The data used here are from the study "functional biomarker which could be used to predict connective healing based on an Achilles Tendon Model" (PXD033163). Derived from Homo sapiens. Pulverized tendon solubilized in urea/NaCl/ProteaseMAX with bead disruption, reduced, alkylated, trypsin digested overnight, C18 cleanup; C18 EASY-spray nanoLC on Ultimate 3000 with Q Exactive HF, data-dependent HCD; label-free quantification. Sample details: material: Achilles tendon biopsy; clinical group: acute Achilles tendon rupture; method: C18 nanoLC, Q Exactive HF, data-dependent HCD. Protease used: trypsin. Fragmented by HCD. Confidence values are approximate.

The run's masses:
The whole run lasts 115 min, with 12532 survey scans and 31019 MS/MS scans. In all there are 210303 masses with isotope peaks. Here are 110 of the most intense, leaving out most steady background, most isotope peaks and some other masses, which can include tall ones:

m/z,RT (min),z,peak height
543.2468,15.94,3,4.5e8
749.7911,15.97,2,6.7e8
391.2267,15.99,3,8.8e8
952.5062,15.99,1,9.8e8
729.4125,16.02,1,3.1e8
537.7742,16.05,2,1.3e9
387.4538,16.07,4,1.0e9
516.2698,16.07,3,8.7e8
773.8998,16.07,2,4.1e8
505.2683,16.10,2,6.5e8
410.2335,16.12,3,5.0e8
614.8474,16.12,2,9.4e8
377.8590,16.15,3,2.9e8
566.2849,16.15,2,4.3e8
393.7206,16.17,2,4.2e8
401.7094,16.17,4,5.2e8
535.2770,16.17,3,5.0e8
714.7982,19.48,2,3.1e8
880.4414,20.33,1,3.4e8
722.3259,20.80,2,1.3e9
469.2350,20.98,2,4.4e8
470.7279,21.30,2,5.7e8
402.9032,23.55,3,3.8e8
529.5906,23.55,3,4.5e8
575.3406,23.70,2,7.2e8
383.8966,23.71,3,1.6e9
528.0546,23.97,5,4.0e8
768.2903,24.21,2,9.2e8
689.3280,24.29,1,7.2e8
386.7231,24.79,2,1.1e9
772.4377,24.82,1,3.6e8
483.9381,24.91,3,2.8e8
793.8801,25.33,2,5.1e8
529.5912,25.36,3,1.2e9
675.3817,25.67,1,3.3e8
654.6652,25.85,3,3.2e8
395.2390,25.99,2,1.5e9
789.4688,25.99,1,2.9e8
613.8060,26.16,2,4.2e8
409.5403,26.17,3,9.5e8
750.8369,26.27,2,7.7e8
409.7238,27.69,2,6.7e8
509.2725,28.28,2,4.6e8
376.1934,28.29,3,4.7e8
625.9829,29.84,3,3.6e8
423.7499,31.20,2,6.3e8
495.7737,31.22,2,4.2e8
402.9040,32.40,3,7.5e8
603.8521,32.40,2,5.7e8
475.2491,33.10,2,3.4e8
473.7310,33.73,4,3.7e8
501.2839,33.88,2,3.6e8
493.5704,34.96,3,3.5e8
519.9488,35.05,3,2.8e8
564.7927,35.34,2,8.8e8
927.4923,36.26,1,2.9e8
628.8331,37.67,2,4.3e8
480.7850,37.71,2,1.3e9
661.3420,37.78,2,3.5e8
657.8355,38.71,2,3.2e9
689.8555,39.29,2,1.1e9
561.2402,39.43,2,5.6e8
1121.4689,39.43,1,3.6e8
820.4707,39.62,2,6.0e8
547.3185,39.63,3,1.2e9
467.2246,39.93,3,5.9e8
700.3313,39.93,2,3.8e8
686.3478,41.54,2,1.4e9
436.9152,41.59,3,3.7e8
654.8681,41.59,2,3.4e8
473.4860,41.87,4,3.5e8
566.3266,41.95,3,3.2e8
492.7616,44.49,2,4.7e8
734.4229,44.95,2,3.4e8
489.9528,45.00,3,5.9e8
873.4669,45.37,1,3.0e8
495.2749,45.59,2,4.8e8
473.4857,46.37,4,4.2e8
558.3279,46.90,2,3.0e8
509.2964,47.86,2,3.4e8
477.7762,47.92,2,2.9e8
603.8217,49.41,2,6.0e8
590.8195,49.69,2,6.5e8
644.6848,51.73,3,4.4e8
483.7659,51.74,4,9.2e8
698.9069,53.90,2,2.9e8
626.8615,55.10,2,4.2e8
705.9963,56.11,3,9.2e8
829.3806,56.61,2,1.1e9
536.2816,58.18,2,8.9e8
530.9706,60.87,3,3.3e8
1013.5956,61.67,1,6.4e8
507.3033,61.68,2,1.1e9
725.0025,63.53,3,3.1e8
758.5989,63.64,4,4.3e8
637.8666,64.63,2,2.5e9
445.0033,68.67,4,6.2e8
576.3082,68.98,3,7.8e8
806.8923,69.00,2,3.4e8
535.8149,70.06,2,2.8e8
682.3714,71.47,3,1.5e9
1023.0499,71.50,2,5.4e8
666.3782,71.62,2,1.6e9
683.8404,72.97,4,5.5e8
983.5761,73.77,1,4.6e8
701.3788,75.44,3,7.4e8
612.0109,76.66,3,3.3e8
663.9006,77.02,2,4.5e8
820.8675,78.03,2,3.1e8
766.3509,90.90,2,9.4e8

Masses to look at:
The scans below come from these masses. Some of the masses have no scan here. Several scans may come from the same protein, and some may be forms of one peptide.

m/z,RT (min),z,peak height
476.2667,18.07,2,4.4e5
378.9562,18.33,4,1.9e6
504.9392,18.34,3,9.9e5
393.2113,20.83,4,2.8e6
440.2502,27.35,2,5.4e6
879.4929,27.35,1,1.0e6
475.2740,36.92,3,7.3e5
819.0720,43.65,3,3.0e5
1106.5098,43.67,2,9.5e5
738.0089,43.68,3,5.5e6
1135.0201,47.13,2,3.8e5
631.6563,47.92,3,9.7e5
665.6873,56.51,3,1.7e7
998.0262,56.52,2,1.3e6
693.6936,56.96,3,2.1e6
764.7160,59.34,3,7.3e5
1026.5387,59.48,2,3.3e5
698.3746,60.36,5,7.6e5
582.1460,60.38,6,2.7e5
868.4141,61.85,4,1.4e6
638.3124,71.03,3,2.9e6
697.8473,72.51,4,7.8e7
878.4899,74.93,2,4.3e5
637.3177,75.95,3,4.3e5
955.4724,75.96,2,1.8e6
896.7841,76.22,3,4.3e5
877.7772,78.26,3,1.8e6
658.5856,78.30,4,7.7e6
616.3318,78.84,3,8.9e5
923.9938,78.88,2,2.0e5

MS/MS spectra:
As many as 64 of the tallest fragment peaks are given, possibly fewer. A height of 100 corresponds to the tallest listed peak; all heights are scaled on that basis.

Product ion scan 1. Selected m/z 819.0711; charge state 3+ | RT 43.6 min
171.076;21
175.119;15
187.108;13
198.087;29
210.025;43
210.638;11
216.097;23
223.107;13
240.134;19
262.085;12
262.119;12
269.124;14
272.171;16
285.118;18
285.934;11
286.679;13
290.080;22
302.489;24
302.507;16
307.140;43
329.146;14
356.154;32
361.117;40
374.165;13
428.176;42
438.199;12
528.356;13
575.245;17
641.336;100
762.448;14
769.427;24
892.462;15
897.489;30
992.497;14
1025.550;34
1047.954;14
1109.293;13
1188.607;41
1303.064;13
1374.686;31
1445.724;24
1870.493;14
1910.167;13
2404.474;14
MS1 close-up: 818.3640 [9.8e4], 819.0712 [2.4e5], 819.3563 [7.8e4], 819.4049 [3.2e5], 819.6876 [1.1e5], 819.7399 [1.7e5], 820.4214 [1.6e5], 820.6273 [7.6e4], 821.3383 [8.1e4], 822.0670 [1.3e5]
Peptide call: ASQSVSSSYLAWYQQKP[Oxidation]GQAPR, probability 0.35
From: Immunoglobulin kappa variable 3-20 (IGKV3-20, P01619), if the peptide is right
Identified fragments:
y6 641.336
y10 1188.607
y9 1025.550
b4-H2O 356.154
y11 1374.686
y8 897.489
y7 769.427
y12 1445.724
y2 272.171
y1 175.119
b3-H2O 269.124
b4 374.165

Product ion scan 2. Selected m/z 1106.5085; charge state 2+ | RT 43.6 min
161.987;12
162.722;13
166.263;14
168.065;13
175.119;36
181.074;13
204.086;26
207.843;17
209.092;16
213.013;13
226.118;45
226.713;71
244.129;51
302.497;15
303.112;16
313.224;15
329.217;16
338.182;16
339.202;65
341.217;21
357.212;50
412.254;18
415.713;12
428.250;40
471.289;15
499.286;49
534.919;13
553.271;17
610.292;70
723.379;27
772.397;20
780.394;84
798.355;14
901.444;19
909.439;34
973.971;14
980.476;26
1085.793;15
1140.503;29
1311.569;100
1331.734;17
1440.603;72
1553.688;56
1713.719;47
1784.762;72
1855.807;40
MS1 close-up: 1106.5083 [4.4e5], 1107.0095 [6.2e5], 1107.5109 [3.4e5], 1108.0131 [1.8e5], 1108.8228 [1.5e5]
Peptide call: DKLAAC[Carbamidomethyl]LEGNC[Carbamidomethyl]AEGLGTNYR, probability 0.99
From: Prothrombin (F2, P00734)
Identified fragments:
y12 1311.569
y7 780.394
y13 1440.603
y16 1784.762
y5 610.292
b3-H2O 339.202
y14 1553.688
b2 244.129
b3 357.212
b5 499.286
y15 1713.719
b2-H2O 226.118
y17 1855.807
b4 428.250
y1 175.119
y8 909.439
y10 1140.503
y6 723.379
y9 980.476
b7 772.397
b8 901.444
y4 553.271
a3 329.217
internal AAC[Carbamidomethyl] 303.112
y2 338.182
internal KLA 313.224
a5 471.289

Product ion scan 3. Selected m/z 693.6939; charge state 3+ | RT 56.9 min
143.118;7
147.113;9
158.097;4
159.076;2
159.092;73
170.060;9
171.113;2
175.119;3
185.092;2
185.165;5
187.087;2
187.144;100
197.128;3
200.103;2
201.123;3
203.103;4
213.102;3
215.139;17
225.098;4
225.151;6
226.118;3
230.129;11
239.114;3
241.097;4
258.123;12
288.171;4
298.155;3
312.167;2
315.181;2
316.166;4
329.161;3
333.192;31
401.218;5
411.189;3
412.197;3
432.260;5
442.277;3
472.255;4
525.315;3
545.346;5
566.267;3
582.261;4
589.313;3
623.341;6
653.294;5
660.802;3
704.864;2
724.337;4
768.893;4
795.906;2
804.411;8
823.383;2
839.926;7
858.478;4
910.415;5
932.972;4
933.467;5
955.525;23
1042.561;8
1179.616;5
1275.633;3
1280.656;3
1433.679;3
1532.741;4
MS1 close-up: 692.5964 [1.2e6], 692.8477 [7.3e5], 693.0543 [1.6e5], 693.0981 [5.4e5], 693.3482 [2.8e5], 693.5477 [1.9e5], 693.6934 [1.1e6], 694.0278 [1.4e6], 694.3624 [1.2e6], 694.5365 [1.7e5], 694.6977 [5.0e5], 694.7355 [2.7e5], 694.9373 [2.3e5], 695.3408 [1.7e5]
Peptide call: TIWAAGAGATHSPPTDLVWK, probability 0.99
From: Prelamin-A/C (LMNA, P02545)
Identified fragments:
a2 187.144
Imm-W 159.092
y2 333.192
y8 955.525
b2 215.139
internal WA 258.123
internal WA-CO 230.129
y1 147.113
y16++ 804.411
y9 1042.561
y17++ 839.926
internal PPTDLV 623.341
y3 432.260
y18++ 13C 933.467
b3 401.218
y4 545.346
y10 1179.616
y18++ 932.972
y2-NH3 316.166
b4 472.255
y15++ 768.893
y7 858.478
internal HS 225.098
internal WAA 329.161
internal PPTD 411.189
internal TH 239.114
y11 1280.656
b2-H2O 197.128
internal AAG 200.103
y13++ 704.864
internal SP 185.092
y2-H2O 315.181
y16-NH3++ 795.906

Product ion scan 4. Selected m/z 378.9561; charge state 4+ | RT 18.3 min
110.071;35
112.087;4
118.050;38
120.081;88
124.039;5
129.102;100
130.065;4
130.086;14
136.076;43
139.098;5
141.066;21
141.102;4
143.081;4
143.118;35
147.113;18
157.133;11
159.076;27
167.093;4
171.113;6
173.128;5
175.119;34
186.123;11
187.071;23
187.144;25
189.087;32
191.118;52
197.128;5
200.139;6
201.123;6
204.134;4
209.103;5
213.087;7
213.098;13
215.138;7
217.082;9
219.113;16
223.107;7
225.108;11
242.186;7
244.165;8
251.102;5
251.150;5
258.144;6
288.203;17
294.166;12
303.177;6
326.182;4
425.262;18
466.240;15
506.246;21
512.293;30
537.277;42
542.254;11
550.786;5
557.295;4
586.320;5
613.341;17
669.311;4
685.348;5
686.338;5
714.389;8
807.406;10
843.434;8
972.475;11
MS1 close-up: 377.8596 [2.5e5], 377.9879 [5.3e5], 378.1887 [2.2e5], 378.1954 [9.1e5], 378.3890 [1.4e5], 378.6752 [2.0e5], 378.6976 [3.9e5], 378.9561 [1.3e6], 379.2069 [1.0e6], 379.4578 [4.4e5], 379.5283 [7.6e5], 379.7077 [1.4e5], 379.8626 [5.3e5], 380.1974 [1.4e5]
Peptide call: IGEIKEETTSHLR, probability 0.99
From: a variant or close relative of Kininogen-1 (KNG1, P01042)
Identified fragments:
Imm-H 110.071
a2 143.118
y1 175.119
y4 512.293
y3 425.262
y2 288.203
y5 613.341
y8 972.475
y6 714.389
y7 843.434
b2 171.113
y9++ 550.786
Imm-R-NH3 112.087

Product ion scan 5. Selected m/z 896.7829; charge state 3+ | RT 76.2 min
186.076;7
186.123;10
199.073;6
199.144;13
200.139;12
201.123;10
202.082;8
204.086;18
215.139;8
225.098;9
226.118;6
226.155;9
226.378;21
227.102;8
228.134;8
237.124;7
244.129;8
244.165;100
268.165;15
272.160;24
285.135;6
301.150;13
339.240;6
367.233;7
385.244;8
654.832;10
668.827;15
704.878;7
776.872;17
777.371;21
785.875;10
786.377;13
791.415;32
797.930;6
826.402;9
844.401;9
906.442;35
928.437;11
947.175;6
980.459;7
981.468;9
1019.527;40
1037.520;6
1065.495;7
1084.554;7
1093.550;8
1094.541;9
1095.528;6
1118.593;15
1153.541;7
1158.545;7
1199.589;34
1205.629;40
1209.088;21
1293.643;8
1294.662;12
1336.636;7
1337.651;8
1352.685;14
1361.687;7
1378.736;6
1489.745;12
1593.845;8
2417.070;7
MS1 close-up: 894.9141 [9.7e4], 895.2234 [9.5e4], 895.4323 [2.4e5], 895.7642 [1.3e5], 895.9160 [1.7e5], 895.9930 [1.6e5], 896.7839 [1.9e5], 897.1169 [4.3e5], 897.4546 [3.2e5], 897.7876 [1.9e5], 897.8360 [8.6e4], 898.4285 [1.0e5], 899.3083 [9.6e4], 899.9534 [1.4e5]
Peptide call: [Carbamidomethyl]-TILDDLRAEDHFSVIDFNQNIR, probability 0.55
From: Inter-alpha-trypsin inhibitor heavy chain H2 (ITIH2, P19823), if the peptide is right
Identified fragments:
a2 244.165
y8 1019.527
y10 1205.629
y7 906.442
b10 1199.589
y6 791.415
b2 272.160
b13-NH3++ 777.371
y20++ 1209.088
b13-H2O++ 776.872
y9 1118.593
b11++ 668.827
y11 1352.685
b13++ 13C 786.377
y12 1489.745
internal NI-CO 200.139
b13++ 785.875
b14-H2O++ 826.402
b3 385.244
internal NI 228.134
b11 13C 1337.651
b11 1336.636
b3-H2O 367.233
b9 1084.554
internal HF 285.135
y17++ 1037.520

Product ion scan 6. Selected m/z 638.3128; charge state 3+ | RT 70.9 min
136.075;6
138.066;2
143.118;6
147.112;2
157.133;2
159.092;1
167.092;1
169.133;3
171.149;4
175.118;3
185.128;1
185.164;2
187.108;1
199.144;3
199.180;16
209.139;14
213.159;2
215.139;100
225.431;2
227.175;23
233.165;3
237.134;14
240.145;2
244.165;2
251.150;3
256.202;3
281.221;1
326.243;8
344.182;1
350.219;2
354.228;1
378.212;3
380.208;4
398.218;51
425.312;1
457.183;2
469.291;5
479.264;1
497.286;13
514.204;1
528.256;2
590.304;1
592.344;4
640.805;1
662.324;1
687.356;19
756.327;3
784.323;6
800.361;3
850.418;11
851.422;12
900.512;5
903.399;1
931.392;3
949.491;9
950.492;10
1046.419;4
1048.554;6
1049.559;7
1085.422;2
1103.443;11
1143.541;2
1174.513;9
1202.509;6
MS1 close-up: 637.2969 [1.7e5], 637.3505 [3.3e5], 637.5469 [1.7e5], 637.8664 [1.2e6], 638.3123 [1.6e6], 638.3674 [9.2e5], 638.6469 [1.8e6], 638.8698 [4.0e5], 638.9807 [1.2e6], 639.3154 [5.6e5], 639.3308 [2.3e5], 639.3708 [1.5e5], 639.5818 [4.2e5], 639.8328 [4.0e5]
Peptide call: FLHVPDTFEGHFDGVPV, probability 0.80
From: Inter-alpha-trypsin inhibitor heavy chain H2 (ITIH2, P19823), if the peptide is right
Identified fragments:
y2 215.139
b3 398.218
b4 497.286
a4 469.291
b3-H2O 380.208
b14++ 800.361
a2 233.165
internal LHV 350.219
internal GHFD 457.183
b10 1143.541
b11++ 640.805

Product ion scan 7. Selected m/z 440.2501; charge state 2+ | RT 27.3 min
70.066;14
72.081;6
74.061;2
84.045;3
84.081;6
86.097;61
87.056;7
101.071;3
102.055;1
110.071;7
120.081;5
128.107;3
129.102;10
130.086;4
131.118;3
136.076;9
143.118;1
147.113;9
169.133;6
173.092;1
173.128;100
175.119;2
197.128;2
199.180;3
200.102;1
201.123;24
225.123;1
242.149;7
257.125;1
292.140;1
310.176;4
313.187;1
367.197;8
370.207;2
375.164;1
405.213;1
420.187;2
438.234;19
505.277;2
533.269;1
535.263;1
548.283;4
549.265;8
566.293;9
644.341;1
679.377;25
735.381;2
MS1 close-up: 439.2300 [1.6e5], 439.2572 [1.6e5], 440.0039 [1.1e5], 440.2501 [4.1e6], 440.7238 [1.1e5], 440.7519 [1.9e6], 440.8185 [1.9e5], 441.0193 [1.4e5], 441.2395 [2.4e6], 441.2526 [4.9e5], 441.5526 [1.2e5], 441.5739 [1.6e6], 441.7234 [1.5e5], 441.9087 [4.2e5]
Peptide call: SLLQAGYK, probability 0.99
From: Prothrombin (F2, P00734)
Identified fragments:
a2 173.128
Imm-L/I 86.097
y6 679.377
b2 201.123
y4 438.234
y1-H2O 129.102
y5 566.293
y1 147.113
Imm-Y 136.076
y5-NH3 549.265
y3 367.197
internal LQ 242.149
Imm-K-NH3 84.081
y2 310.176
y1-NH3 130.086
Imm-Q 101.071
Imm-Q-NH3 84.045
internal QAGY 420.187
internal LQAG 370.207
internal QA 200.102
internal LQA 313.187
internal QAG 257.125

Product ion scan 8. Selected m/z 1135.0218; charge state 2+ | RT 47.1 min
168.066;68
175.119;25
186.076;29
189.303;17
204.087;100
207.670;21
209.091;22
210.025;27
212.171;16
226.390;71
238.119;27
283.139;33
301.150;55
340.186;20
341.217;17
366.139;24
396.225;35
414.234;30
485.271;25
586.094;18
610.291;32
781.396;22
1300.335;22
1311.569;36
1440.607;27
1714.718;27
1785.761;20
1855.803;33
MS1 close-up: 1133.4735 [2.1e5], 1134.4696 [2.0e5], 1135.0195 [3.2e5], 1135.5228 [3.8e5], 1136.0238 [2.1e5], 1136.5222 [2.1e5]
Peptide call: [Carbamidomethyl]-DKLAAC[Carbamidomethyl]LEGNC[Carbamidomethyl]AEGLGTNYR, probability 0.25; alternatively DK[Carbamidomethyl]LAAC[Carbamidomethyl]LEGNC[Carbamidomethyl]AEGLGTNYR, probability 0.10
The site of the modification is ambiguous.
From: Prothrombin (F2, P00734), if the peptide is right
Identified fragments for the leading candidate:
b2 301.150
y12 1311.569
b3-H2O 396.225
y17 1855.803
b2-H2O 283.139
y5 610.291
b3 414.234
y13 1440.607
b4 485.271
y1 175.119

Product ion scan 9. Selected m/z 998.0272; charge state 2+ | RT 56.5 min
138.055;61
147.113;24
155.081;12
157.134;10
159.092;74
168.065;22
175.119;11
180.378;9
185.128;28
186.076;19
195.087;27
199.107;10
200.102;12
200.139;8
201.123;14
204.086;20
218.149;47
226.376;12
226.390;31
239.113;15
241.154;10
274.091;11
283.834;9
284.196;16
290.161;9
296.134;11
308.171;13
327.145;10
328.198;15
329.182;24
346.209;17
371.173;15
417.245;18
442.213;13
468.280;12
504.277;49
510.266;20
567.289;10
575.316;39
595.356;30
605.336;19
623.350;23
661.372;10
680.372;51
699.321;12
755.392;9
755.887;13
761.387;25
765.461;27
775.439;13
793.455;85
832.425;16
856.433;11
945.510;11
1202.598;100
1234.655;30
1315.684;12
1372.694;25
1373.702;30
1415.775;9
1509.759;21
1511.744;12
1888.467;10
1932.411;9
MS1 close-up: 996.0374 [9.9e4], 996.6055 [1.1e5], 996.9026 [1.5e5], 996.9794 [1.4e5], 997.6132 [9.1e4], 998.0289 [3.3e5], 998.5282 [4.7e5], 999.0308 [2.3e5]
Peptide call: LAVTTHGLPC[Carbamidomethyl]LAWASAQAK, probability 0.99
From: Prothrombin (F2, P00734)
Identified fragments:
y11 1202.598
b8 793.455
Imm-W 159.092
b7 680.372
y5 504.277
y2 218.149
y6 575.316
a6 595.356
y13 13C 1373.702
b12 1234.655
b2 185.128
internal HG 195.087
a8 765.461
y7 761.387
y13 1372.694
y3-NH3 329.182
y1 147.113
b6 623.350
y14 1509.759
b6-H2O 605.336
y4 417.245
y3 346.209
b3 284.196
y8 832.425
internal LPC[Carbamidomethyl] 371.173
y3-H2O 328.198
internal TH 239.113
y2-NH3 201.123
internal PC[Carbamidomethyl]LA 442.213
internal HGL 308.171
b8-H2O 775.439
y14++ 13C 755.887
y12 1315.684
b5-H2O 468.280
internal AQ 200.102
y9 945.510
internal THG 296.134
y16++ 856.433
a2 157.134
y14++ 755.392
y2-H2O 200.139

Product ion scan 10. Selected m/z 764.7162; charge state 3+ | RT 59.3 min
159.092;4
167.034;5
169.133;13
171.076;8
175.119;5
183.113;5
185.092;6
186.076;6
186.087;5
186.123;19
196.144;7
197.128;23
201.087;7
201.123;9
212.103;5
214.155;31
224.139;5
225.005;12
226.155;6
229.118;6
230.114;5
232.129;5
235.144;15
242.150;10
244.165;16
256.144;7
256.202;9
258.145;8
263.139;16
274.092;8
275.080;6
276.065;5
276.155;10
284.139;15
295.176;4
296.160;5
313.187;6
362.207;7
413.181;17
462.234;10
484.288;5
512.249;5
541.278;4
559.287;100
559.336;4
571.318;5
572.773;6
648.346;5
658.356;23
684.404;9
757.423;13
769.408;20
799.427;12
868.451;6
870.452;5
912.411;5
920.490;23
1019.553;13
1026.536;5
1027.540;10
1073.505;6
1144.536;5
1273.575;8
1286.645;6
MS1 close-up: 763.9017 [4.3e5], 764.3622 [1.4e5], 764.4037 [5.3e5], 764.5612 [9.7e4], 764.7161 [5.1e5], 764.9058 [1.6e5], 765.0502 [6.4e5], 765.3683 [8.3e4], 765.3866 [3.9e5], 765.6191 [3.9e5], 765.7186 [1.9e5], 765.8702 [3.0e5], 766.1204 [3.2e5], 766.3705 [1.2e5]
Peptide call: [Carbamidomethyl]-KLGQSLDC[Carbamidomethyl]NAEVYVVPWEK, probability 0.50; alternatively K[Carbamidomethyl]LGQSLDC[Carbamidomethyl]NAEVYVVPWEK, probability 0.40
The site of the modification is ambiguous.
From: Kininogen-1 (KNG1, P01042)
Identified fragments for the leading candidate:
y4 559.287
internal VP 197.128
y7 920.490
y5 658.356
b1 186.123
internal PWE 413.181
internal VY 263.139
internal PW 284.139
internal VY-CO 235.144
y8 1019.553
y6 757.423
internal VP-CO 169.133
b7 799.427
y2 276.155
y3 462.234
b6 684.404
internal SL 201.123
y2-H2O 258.145
b11 1273.575
internal PW-CO 256.144
internal AE 201.087
internal VYV 362.207
internal C[Carbamidomethyl]N 275.080
internal LD 229.118
b9 1073.505
b10++ 572.773
b5 571.318
b4 484.288
internal DC[Carbamidomethyl] 276.065
internal VPWE 512.249
internal SL-H2O 183.113
b10 1144.536
internal GQ 186.087
y4-H2O 541.278
Imm-W 159.092

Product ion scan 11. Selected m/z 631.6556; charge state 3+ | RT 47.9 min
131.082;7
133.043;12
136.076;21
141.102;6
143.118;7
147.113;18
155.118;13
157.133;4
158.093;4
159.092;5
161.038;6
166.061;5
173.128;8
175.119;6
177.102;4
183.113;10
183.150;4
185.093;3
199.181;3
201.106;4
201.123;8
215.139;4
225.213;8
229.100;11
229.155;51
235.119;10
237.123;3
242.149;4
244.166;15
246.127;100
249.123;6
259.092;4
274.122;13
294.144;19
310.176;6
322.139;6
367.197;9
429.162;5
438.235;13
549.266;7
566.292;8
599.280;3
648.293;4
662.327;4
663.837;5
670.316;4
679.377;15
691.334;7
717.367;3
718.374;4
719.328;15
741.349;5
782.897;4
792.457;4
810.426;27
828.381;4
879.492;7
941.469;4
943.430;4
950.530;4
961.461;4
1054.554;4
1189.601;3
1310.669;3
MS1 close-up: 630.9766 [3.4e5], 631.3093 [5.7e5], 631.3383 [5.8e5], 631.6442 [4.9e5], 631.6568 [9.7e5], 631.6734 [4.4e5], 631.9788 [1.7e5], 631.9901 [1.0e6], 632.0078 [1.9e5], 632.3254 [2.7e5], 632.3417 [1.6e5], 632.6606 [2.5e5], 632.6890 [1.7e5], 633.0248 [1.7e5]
Against scan 7, this peptide measures about 1013.46 Da heavier. Shared peaks include scan 7's y1, y2, y3, y4, y5 and y6.
Peptide call: C[Carbamidomethyl]LPDRETAASLLQAGYK, probability 0.99
From: Prothrombin (F2, P00734)
Identified fragments:
a2 246.127
y15++ 810.426
Imm-Y 136.076
y1 147.113
y6 679.377
b2 274.122
y4 438.235
a1 133.043
internal SL-H2O 183.113
y3 367.197
internal SL 201.123
internal SL-CO 173.128
y5 566.292
y8 879.492
y5-NH3 549.266
y2 310.176
b8 943.430
internal PDRETA 670.316
internal LQ 242.149
y7 792.457
y9 950.530
b11-NH3++ 599.280

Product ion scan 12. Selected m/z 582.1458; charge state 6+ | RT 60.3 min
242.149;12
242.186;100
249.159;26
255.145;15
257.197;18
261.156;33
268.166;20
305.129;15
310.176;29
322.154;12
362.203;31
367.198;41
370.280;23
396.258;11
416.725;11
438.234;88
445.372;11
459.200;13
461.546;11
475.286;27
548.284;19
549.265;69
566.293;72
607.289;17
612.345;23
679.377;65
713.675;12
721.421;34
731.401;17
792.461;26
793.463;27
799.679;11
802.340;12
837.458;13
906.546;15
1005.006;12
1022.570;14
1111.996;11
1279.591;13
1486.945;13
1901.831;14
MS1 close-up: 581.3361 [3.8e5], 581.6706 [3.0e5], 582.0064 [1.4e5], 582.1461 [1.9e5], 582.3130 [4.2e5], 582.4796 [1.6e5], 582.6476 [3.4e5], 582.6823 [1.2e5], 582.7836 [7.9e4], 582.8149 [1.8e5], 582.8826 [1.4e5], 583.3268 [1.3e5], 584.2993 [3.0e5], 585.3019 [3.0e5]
Against scan 11, this peptide measures about 1594.89 Da heavier. Shared peaks include that scan's y2, y3, y4, y5, y6 and y7.
Peptide call: LKKPVAFSDYIHPVC[Carbamidomethyl]LPDRETAASLLQAGYK, probability 0.90
From: Prothrombin (F2, P00734)
Identified fragments:
b2 242.186
y4 438.234
y5 566.293
y5-NH3 549.265
y6 679.377
y3 367.198
y2 310.176
y7 13C 793.463
y7 792.461
b3 370.280
internal PVA 268.166
internal KK 257.197
internal LQ 242.149
internal KPVA 396.258

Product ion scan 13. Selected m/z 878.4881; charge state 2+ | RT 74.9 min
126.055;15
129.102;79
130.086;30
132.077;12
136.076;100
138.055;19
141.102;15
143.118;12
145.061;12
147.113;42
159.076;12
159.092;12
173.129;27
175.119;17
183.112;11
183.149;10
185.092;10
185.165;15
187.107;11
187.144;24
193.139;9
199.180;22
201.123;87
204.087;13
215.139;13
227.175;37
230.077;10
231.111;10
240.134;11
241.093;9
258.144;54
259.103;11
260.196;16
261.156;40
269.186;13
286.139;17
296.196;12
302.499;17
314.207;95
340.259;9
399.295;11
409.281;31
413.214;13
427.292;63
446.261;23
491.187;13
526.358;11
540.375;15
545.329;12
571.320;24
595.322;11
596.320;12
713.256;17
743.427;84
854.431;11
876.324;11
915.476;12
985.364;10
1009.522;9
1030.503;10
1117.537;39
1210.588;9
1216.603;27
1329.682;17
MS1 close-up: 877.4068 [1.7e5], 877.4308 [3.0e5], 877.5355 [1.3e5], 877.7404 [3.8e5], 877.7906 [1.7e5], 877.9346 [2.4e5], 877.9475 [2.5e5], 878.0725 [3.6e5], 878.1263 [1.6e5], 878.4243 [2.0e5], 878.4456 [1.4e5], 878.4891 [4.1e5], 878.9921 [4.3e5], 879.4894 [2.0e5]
Peptide call: SLIILVSDGDPTVGELK, probability 0.99
From: Inter-alpha-trypsin inhibitor heavy chain H2 (ITIH2, P19823)
Identified fragments:
b3 314.207
b2 201.123
y7 743.427
y1-H2O 129.102
b4 427.292
internal TVG 258.144
y1 147.113
y11 1117.537
internal LI 227.175
b4-H2O 409.281
y1-NH3 130.086
y12 1216.603
a2 173.129
y4 446.261
internal LI-CO 199.180
internal VGE 286.139
y13 1329.682
y2 260.196
b5 540.375
y9 915.476
y5 545.329
b3-H2O 296.196
a4 399.295
b2-H2O 183.112
internal TVG-H2O 240.134
internal VS 187.107
y10 1030.503
internal LII 340.259

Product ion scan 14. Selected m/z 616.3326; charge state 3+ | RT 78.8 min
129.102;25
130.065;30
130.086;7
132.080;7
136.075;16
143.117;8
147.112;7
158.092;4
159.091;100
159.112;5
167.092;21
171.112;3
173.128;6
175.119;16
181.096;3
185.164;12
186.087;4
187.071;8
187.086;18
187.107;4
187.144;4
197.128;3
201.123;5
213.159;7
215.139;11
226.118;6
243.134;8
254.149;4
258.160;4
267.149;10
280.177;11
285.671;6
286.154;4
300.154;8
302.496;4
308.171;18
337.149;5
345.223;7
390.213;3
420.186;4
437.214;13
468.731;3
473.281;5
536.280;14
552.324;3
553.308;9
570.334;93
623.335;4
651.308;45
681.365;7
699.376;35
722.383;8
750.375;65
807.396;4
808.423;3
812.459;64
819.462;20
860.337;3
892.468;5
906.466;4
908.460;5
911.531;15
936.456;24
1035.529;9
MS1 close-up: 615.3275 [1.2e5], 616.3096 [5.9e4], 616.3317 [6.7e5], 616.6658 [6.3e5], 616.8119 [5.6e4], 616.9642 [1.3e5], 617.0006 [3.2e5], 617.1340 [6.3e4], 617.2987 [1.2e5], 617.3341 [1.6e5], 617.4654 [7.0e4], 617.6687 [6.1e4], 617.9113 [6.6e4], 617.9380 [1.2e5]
Peptide call: [Carbamidomethyl]-HLEVDVWVIEPQGLR, probability 0.45; alternatively H[Carbamidomethyl]LEVDVWVIEPQGLR, probability 0.25
The site of the modification is ambiguous.
From: Inter-alpha-trypsin inhibitor heavy chain H2 (ITIH2, P19823), if the peptide is right
Identified fragments for the leading candidate:
Imm-W 159.091
y5 570.334
b6 750.375
y7 812.459
b5 651.308
y6 699.376
b7 936.456
a1 167.092
b2 308.171
y1 175.119
y8 911.531
b4 536.280
b3 437.214
internal VI-CO 185.164
a2 280.177
internal LE-CO 215.139
y5-NH3 553.308
b8 1035.529
internal LE 243.134
a6 722.383
internal GL-CO 143.117
y3 345.223
internal VI 213.159
y6-H2O 681.365
y5++ 285.671
internal PQ 226.118
a7 908.460
y4 473.281
internal VW-CO 258.160
y1-NH3 158.092
internal VW 286.154
internal QG 186.087
b7++ 468.731
internal GL 171.112

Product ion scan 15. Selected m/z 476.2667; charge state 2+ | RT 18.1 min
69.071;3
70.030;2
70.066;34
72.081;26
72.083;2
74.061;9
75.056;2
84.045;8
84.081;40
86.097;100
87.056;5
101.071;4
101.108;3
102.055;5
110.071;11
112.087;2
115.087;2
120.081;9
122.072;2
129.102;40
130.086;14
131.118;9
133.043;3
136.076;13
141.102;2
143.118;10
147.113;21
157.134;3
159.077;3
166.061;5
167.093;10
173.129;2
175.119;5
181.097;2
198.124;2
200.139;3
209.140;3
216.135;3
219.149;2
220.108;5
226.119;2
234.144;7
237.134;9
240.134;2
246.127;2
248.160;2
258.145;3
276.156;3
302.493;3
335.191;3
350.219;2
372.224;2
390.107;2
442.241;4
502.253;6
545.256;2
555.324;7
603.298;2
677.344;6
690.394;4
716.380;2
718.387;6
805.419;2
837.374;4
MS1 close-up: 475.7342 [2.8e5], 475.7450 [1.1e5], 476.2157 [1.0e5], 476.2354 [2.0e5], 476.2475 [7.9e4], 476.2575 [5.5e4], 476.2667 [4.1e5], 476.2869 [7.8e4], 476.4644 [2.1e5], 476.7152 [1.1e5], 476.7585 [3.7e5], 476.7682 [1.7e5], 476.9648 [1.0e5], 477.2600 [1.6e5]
Peptide call: no peptide assigned

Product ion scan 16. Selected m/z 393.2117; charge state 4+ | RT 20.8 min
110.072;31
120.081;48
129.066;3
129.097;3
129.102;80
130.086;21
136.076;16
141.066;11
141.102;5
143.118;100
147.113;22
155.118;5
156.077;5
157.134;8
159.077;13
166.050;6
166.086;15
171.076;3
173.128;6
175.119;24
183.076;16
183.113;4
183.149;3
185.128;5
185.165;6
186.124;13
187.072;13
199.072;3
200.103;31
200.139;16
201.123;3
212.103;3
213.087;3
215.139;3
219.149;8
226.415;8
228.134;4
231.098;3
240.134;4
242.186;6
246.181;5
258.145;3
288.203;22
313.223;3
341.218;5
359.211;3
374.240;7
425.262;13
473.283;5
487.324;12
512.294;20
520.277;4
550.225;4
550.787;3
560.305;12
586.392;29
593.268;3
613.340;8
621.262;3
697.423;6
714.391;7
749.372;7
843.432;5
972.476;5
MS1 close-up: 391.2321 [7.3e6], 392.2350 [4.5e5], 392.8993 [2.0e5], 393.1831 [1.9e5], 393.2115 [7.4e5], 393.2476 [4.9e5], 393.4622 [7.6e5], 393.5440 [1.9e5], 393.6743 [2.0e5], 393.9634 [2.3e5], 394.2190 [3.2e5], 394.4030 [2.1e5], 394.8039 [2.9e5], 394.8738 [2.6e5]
Against scan 4, the neutral mass is about 57.02 Da heavier. Shared peaks include that scan's y2, y3, y4, y5, y6, y7, y8 and y9++. Moved by the same mass: scan 4's b2 to 228.134.
Peptide call: [Carbamidomethyl]-IGEIKEETTSHLR, probability 0.70
From: a variant or close relative of Kininogen-1 (KNG1, P01042), if the peptide is right
Identified fragments:
a1 143.118
Imm-H 110.072
y1 175.119
y2 288.203
y4 512.294
a2 200.139
y3 425.262
y5 613.340
y6 714.391
y8 972.476
y7 843.432
b2 228.134
y9++ 550.787

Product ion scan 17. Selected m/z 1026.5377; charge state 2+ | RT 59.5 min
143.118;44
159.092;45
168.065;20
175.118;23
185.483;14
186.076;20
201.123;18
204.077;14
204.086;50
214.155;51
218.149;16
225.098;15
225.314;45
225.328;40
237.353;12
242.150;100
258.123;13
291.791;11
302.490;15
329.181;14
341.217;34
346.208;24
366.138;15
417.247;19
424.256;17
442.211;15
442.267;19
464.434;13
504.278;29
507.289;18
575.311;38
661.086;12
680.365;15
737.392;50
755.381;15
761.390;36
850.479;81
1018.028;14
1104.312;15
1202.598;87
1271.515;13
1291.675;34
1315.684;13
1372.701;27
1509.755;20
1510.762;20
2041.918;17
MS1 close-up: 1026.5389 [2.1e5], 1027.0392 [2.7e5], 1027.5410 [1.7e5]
Compared with scan 9, this peptide measures about 57.02 Da heavier. The peaks in common include that scan's y5, y6, y7, y11, y12, y13, y14 and y14++. Shifted by that mass: scan 9's b2 to 242.150, b3 to 341.217, b6 to 680.365, b7 to 737.392, b8 to 850.479.
Peptide call: [Carbamidomethyl]-LAVTTHGLPC[Carbamidomethyl]LAWASAQAK, probability 0.70
From: Prothrombin (F2, P00734), if the peptide is right
Identified fragments:
b2 242.150
y11 1202.598
b8 850.479
a2 214.155
b7 737.392
Imm-W 159.092
a1 143.118
y6 575.311
y7 761.390
b3 341.217
b12 1291.675
y5 504.278
y13 1372.701
y3 346.208
y14 13C 1510.762
y14 1509.755
y4 417.247
b4 442.267
y2-NH3 201.123
b4-H2O 424.256
y2 218.149
internal PC[Carbamidomethyl]LA 442.211
y14++ 755.381
b6 680.365
y3-NH3 329.181
p-NH3++ 1018.028
y12 1315.684
internal AW 258.123

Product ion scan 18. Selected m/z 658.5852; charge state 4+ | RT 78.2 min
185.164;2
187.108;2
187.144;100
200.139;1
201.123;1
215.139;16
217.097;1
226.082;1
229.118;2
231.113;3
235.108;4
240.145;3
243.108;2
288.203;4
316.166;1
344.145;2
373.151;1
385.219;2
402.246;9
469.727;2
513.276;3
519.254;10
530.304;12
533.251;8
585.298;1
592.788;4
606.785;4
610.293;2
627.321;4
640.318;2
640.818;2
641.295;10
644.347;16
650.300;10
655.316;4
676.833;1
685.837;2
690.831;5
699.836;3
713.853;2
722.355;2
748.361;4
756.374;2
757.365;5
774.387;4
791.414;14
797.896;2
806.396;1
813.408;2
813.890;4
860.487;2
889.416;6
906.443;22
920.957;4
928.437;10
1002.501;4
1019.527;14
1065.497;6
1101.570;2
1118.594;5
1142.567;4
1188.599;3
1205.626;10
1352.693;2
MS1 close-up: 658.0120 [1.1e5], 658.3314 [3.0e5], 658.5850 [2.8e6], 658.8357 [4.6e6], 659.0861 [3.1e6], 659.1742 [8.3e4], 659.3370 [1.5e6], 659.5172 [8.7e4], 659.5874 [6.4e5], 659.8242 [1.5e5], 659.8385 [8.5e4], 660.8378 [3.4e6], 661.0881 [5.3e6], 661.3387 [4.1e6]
Peptide call: TILDDLRAEDHFSVIDFNQNIR, probability 0.99
From: Inter-alpha-trypsin inhibitor heavy chain H2 (ITIH2, P19823)
Identified fragments:
a2 187.144
y7 906.443
b2 215.139
y5 644.347
y6 791.414
y8 1019.527
y4 530.304
y10 1205.626
y3 402.246
y7-NH3 889.416
y9 1118.594
b13++ 757.365
y8-NH3 1002.501
b16++ 920.957
y5-NH3 627.321
b13-H2O++ 748.361
internal FS 235.108
y6-NH3 774.387
b10 1142.567
y2 288.203
y10-NH3 1188.599
y4-NH3 513.276
b14-H2O++ 797.896
b11++ 13C 640.818
y11 1352.693
b11++ 640.318
b12++ 713.853
internal LDD 344.145
internal NQ 243.108
y9-NH3 1101.570
y3-NH3 385.219
internal LD 229.118
internal SV 187.108
internal FS-H2O 217.097
internal LD-CO 201.123
y20+++ 806.396

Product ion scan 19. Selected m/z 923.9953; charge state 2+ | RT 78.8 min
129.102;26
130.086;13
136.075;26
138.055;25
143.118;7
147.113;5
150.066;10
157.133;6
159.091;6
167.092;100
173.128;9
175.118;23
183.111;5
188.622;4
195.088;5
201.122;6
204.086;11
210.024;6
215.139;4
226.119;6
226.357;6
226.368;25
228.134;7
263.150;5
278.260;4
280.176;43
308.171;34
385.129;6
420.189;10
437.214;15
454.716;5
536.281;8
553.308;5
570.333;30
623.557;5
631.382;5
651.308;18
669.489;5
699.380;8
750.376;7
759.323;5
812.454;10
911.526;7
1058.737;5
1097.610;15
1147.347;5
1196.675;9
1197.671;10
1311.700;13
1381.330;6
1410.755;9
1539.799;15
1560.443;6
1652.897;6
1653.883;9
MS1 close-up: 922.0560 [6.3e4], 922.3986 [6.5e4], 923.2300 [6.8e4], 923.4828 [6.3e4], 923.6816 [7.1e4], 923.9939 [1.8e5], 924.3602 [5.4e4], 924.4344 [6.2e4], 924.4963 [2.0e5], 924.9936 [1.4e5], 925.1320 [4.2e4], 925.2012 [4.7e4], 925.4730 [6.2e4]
Peptide call: [Carbamidomethyl]-HLEVDVWVIEPQGLR, probability 0.75; alternatively H[Carbamidomethyl]LEVDVWVIEPQGLR, probability 0.15
The site of the modification is ambiguous.
From: Inter-alpha-trypsin inhibitor heavy chain H2 (ITIH2, P19823)
Identified fragments for the leading candidate:
a1 167.092
a2 280.176
b2 308.171
y5 570.333
y1 175.118
b5 651.308
y9 1097.610
b3 437.214
y13 1539.799
y11 1311.700
y10 13C 1197.671
y7 812.454
y10 1196.675
b4 536.281
y6 699.380
y8 911.526
b6 750.376
y14 1652.897
Imm-W 159.091
internal PQ 226.119
b1 195.088
y5-NH3 553.308

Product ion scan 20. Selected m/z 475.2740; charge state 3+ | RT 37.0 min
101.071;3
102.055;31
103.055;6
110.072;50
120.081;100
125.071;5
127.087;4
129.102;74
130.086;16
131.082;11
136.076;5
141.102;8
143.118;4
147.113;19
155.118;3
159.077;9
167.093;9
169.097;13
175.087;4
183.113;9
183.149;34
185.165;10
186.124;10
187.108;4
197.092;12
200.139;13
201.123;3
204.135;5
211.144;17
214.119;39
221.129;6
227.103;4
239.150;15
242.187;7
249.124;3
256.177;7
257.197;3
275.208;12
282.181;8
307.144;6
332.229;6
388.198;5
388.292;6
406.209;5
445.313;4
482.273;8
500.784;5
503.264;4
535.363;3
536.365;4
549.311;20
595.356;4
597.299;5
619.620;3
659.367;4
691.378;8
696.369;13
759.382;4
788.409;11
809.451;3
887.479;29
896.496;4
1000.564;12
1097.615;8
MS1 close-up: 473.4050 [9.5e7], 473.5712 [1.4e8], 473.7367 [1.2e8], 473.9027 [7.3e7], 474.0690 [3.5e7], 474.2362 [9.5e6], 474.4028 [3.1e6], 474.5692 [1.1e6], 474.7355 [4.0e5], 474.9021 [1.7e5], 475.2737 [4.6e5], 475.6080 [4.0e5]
Peptide call: VNLPIVERPVC[Carbamidomethyl]K, probability 0.90; alternatively VNLPLVERPVC[Carbamidomethyl]K, probability 0.05
The sequence fits with Ile and with Leu.
From: Prothrombin (F2, P00734)
Identified fragments for the leading candidate:
y1-H2O 129.102
b2 214.119
Imm-E 102.055
y7 887.479
y9++ 549.311
y1 147.113
y1-NH3 130.086
b2-NH3 197.092
y8 1000.564
y6 788.409
a2 186.124
y9 1097.615
internal VERP 482.273
y2 307.144
y3 406.209
y8++ 500.784
y4 503.264
y5 659.367
internal PIVER 595.356

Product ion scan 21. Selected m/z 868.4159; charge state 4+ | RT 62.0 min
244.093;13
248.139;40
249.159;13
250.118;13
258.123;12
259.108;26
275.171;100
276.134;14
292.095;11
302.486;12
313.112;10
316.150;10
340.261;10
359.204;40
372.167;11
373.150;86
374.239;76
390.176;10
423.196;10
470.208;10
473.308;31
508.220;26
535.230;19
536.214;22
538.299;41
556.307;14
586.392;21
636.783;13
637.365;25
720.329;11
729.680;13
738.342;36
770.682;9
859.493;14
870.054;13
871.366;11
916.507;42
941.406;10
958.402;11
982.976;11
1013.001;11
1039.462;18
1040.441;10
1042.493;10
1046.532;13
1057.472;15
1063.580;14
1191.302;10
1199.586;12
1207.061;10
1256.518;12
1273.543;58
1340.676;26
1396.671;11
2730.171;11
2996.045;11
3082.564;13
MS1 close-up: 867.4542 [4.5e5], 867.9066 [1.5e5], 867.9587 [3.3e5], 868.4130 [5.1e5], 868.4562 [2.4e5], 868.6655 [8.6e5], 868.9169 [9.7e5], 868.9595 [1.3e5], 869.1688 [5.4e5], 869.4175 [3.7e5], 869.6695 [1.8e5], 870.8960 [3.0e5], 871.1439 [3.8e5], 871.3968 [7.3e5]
Peptide call: QFNYPHTSVTDVTQNNFHNYFGGSEIVVAGK, probability 0.90
From: Inter-alpha-trypsin inhibitor heavy chain H2 (ITIH2, P19823)
Identified fragments:
y3 275.171
b3-NH3 373.150
y4 374.239
b11-NH3 1273.543
y10 916.507
a2 248.139
y5 473.308
y13 1340.676
b2-NH3 259.108
b4-NH3 536.214
y6 586.392
b4-H2O 535.230
b9-NH3 1057.472
y11 1063.580
y9 859.493
b2 276.134
b11-H2O++ 636.783
b2-H2O 258.123
b7-NH3 871.366
b3-H2O 372.167
b8-NH3 958.402
internal PHTS 423.196
b3 390.176
internal VTD 316.150

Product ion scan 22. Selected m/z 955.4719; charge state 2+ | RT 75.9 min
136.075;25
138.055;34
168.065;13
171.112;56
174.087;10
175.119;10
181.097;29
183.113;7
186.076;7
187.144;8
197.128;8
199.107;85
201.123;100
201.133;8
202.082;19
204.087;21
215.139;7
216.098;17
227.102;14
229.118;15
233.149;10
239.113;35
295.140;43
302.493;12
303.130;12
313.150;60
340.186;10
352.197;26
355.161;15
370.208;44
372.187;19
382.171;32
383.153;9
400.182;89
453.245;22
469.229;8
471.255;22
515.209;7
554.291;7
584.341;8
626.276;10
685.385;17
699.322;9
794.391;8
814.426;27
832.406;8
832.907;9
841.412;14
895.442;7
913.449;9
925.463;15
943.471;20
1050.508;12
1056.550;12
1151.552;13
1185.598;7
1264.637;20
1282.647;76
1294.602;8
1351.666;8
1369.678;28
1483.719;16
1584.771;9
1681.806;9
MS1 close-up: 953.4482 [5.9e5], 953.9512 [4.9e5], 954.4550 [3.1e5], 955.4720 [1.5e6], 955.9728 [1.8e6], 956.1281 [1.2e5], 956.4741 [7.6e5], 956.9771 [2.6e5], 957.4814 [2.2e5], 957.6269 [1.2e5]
Peptide call: DIPTNSPELEETLTHTI, probability 0.99
From: Kininogen-1 (KNG1, P01042)
Identified fragments:
a2 201.123
internal PTNS 400.182
internal PT 199.107
y11 1282.647
internal PTN 313.150
internal PT-CO 171.112
y3 370.208
internal PTN-H2O 295.140
internal TH 239.113
internal PT-H2O 181.097
y12 1369.678
y7 814.426
y3-H2O 352.197
y4-H2O 453.245
y4 471.255
y8 943.471
y11-H2O 1264.637
internal NS 202.082
internal TN 216.098
y6 685.385
y13 1483.719
y8-H2O 925.463
b2 229.118
internal PE 227.102
y15++ 841.412
internal TNS 303.130
y9 1056.550
internal PEL 340.186
internal NS-CO 174.087
internal PTNSPE 626.276
y2 233.149
y15-NH3++ 832.907
internal PELEET 699.322
y14 1584.771
internal PELE 469.229
y12-H2O 1351.666
y5 584.341
y15-H2O++ 832.406
y10 1185.598
y2-H2O 215.139

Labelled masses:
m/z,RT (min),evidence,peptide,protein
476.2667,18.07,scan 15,unassigned,-
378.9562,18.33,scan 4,IGEIKEETTSHLR,a variant or close relative of KNG1
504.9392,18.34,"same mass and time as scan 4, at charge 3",IGEIKEETTSHLR,a variant or close relative of KNG1
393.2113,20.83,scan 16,[Carbamidomethyl]-IGEIKEETTSHLR (uncertain),"a variant or close relative of KNG1, if the peptide is right"
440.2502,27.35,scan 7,SLLQAGYK,F2
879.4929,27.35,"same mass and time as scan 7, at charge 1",SLLQAGYK,F2
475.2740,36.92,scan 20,VNLPIVERPVC[Carbamidomethyl]K,F2
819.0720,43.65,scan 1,ASQSVSSSYLAWYQQKP[Oxidation]GQAPR (only a guess),"IGKV3-20, if the peptide is right"
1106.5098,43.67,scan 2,DKLAAC[Carbamidomethyl]LEGNC[Carbamidomethyl]AEGLGTNYR,F2
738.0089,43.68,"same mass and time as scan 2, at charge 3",DKLAAC[Carbamidomethyl]LEGNC[Carbamidomethyl]AEGLGTNYR,F2
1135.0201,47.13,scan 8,[Carbamidomethyl]-DKLAAC[Carbamidomethyl]LEGNC[Carbamidomethyl]AEGLGTNYR (only a guess),"F2, if the peptide is right"
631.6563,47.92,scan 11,C[Carbamidomethyl]LPDRETAASLLQAGYK,F2
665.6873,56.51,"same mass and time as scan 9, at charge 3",LAVTTHGLPC[Carbamidomethyl]LAWASAQAK,F2
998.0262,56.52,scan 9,LAVTTHGLPC[Carbamidomethyl]LAWASAQAK,F2
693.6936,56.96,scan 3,TIWAAGAGATHSPPTDLVWK,LMNA
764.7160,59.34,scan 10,[Carbamidomethyl]-KLGQSLDC[Carbamidomethyl]NAEVYVVPWEK (site uncertain),KNG1
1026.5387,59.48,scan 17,[Carbamidomethyl]-LAVTTHGLPC[Carbamidomethyl]LAWASAQAK (uncertain),"F2, if the peptide is right"
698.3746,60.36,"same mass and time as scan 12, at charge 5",LKKPVAFSDYIHPVC[Carbamidomethyl]LPDRETAASLLQAGYK,F2
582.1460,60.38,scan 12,LKKPVAFSDYIHPVC[Carbamidomethyl]LPDRETAASLLQAGYK,F2
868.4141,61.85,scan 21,QFNYPHTSVTDVTQNNFHNYFGGSEIVVAGK,ITIH2
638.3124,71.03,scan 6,FLHVPDTFEGHFDGVPV (uncertain),"ITIH2, if the peptide is right"
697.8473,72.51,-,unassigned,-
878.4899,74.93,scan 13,SLIILVSDGDPTVGELK,ITIH2
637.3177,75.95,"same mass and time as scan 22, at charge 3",DIPTNSPELEETLTHTI,KNG1
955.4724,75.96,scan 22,DIPTNSPELEETLTHTI,KNG1
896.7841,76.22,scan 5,[Carbamidomethyl]-TILDDLRAEDHFSVIDFNQNIR (uncertain),"ITIH2, if the peptide is right"
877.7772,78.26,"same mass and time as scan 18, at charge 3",TILDDLRAEDHFSVIDFNQNIR,ITIH2
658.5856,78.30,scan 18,TILDDLRAEDHFSVIDFNQNIR,ITIH2
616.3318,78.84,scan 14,[Carbamidomethyl]-HLEVDVWVIEPQGLR (only a guess),"ITIH2, if the peptide is right"
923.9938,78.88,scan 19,[Carbamidomethyl]-HLEVDVWVIEPQGLR (site uncertain),ITIH2

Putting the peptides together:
- Scans 2, 7, 9, 11, 12 and 20: 6 peptides of Prothrombin (F2, P00734). These scans cover residues 98-117, 225-243, 468-498 and 526-537 of its 622 residues. Scans 8 and 17 may belong here too.
- Scans 4, 10 and 22: 3 peptides of Kininogen-1 (KNG1, P01042) or of its close relatives. Scan 16 may belong here too.
- Scans 13, 18, 19 and 21: 4 peptides of Inter-alpha-trypsin inhibitor heavy chain H2 (ITIH2, P19823). These scans cover residues 208-222, 335-356, 414-430 and 502-532 of its 946 residues. Scans 5, 6 and 14 may belong here too.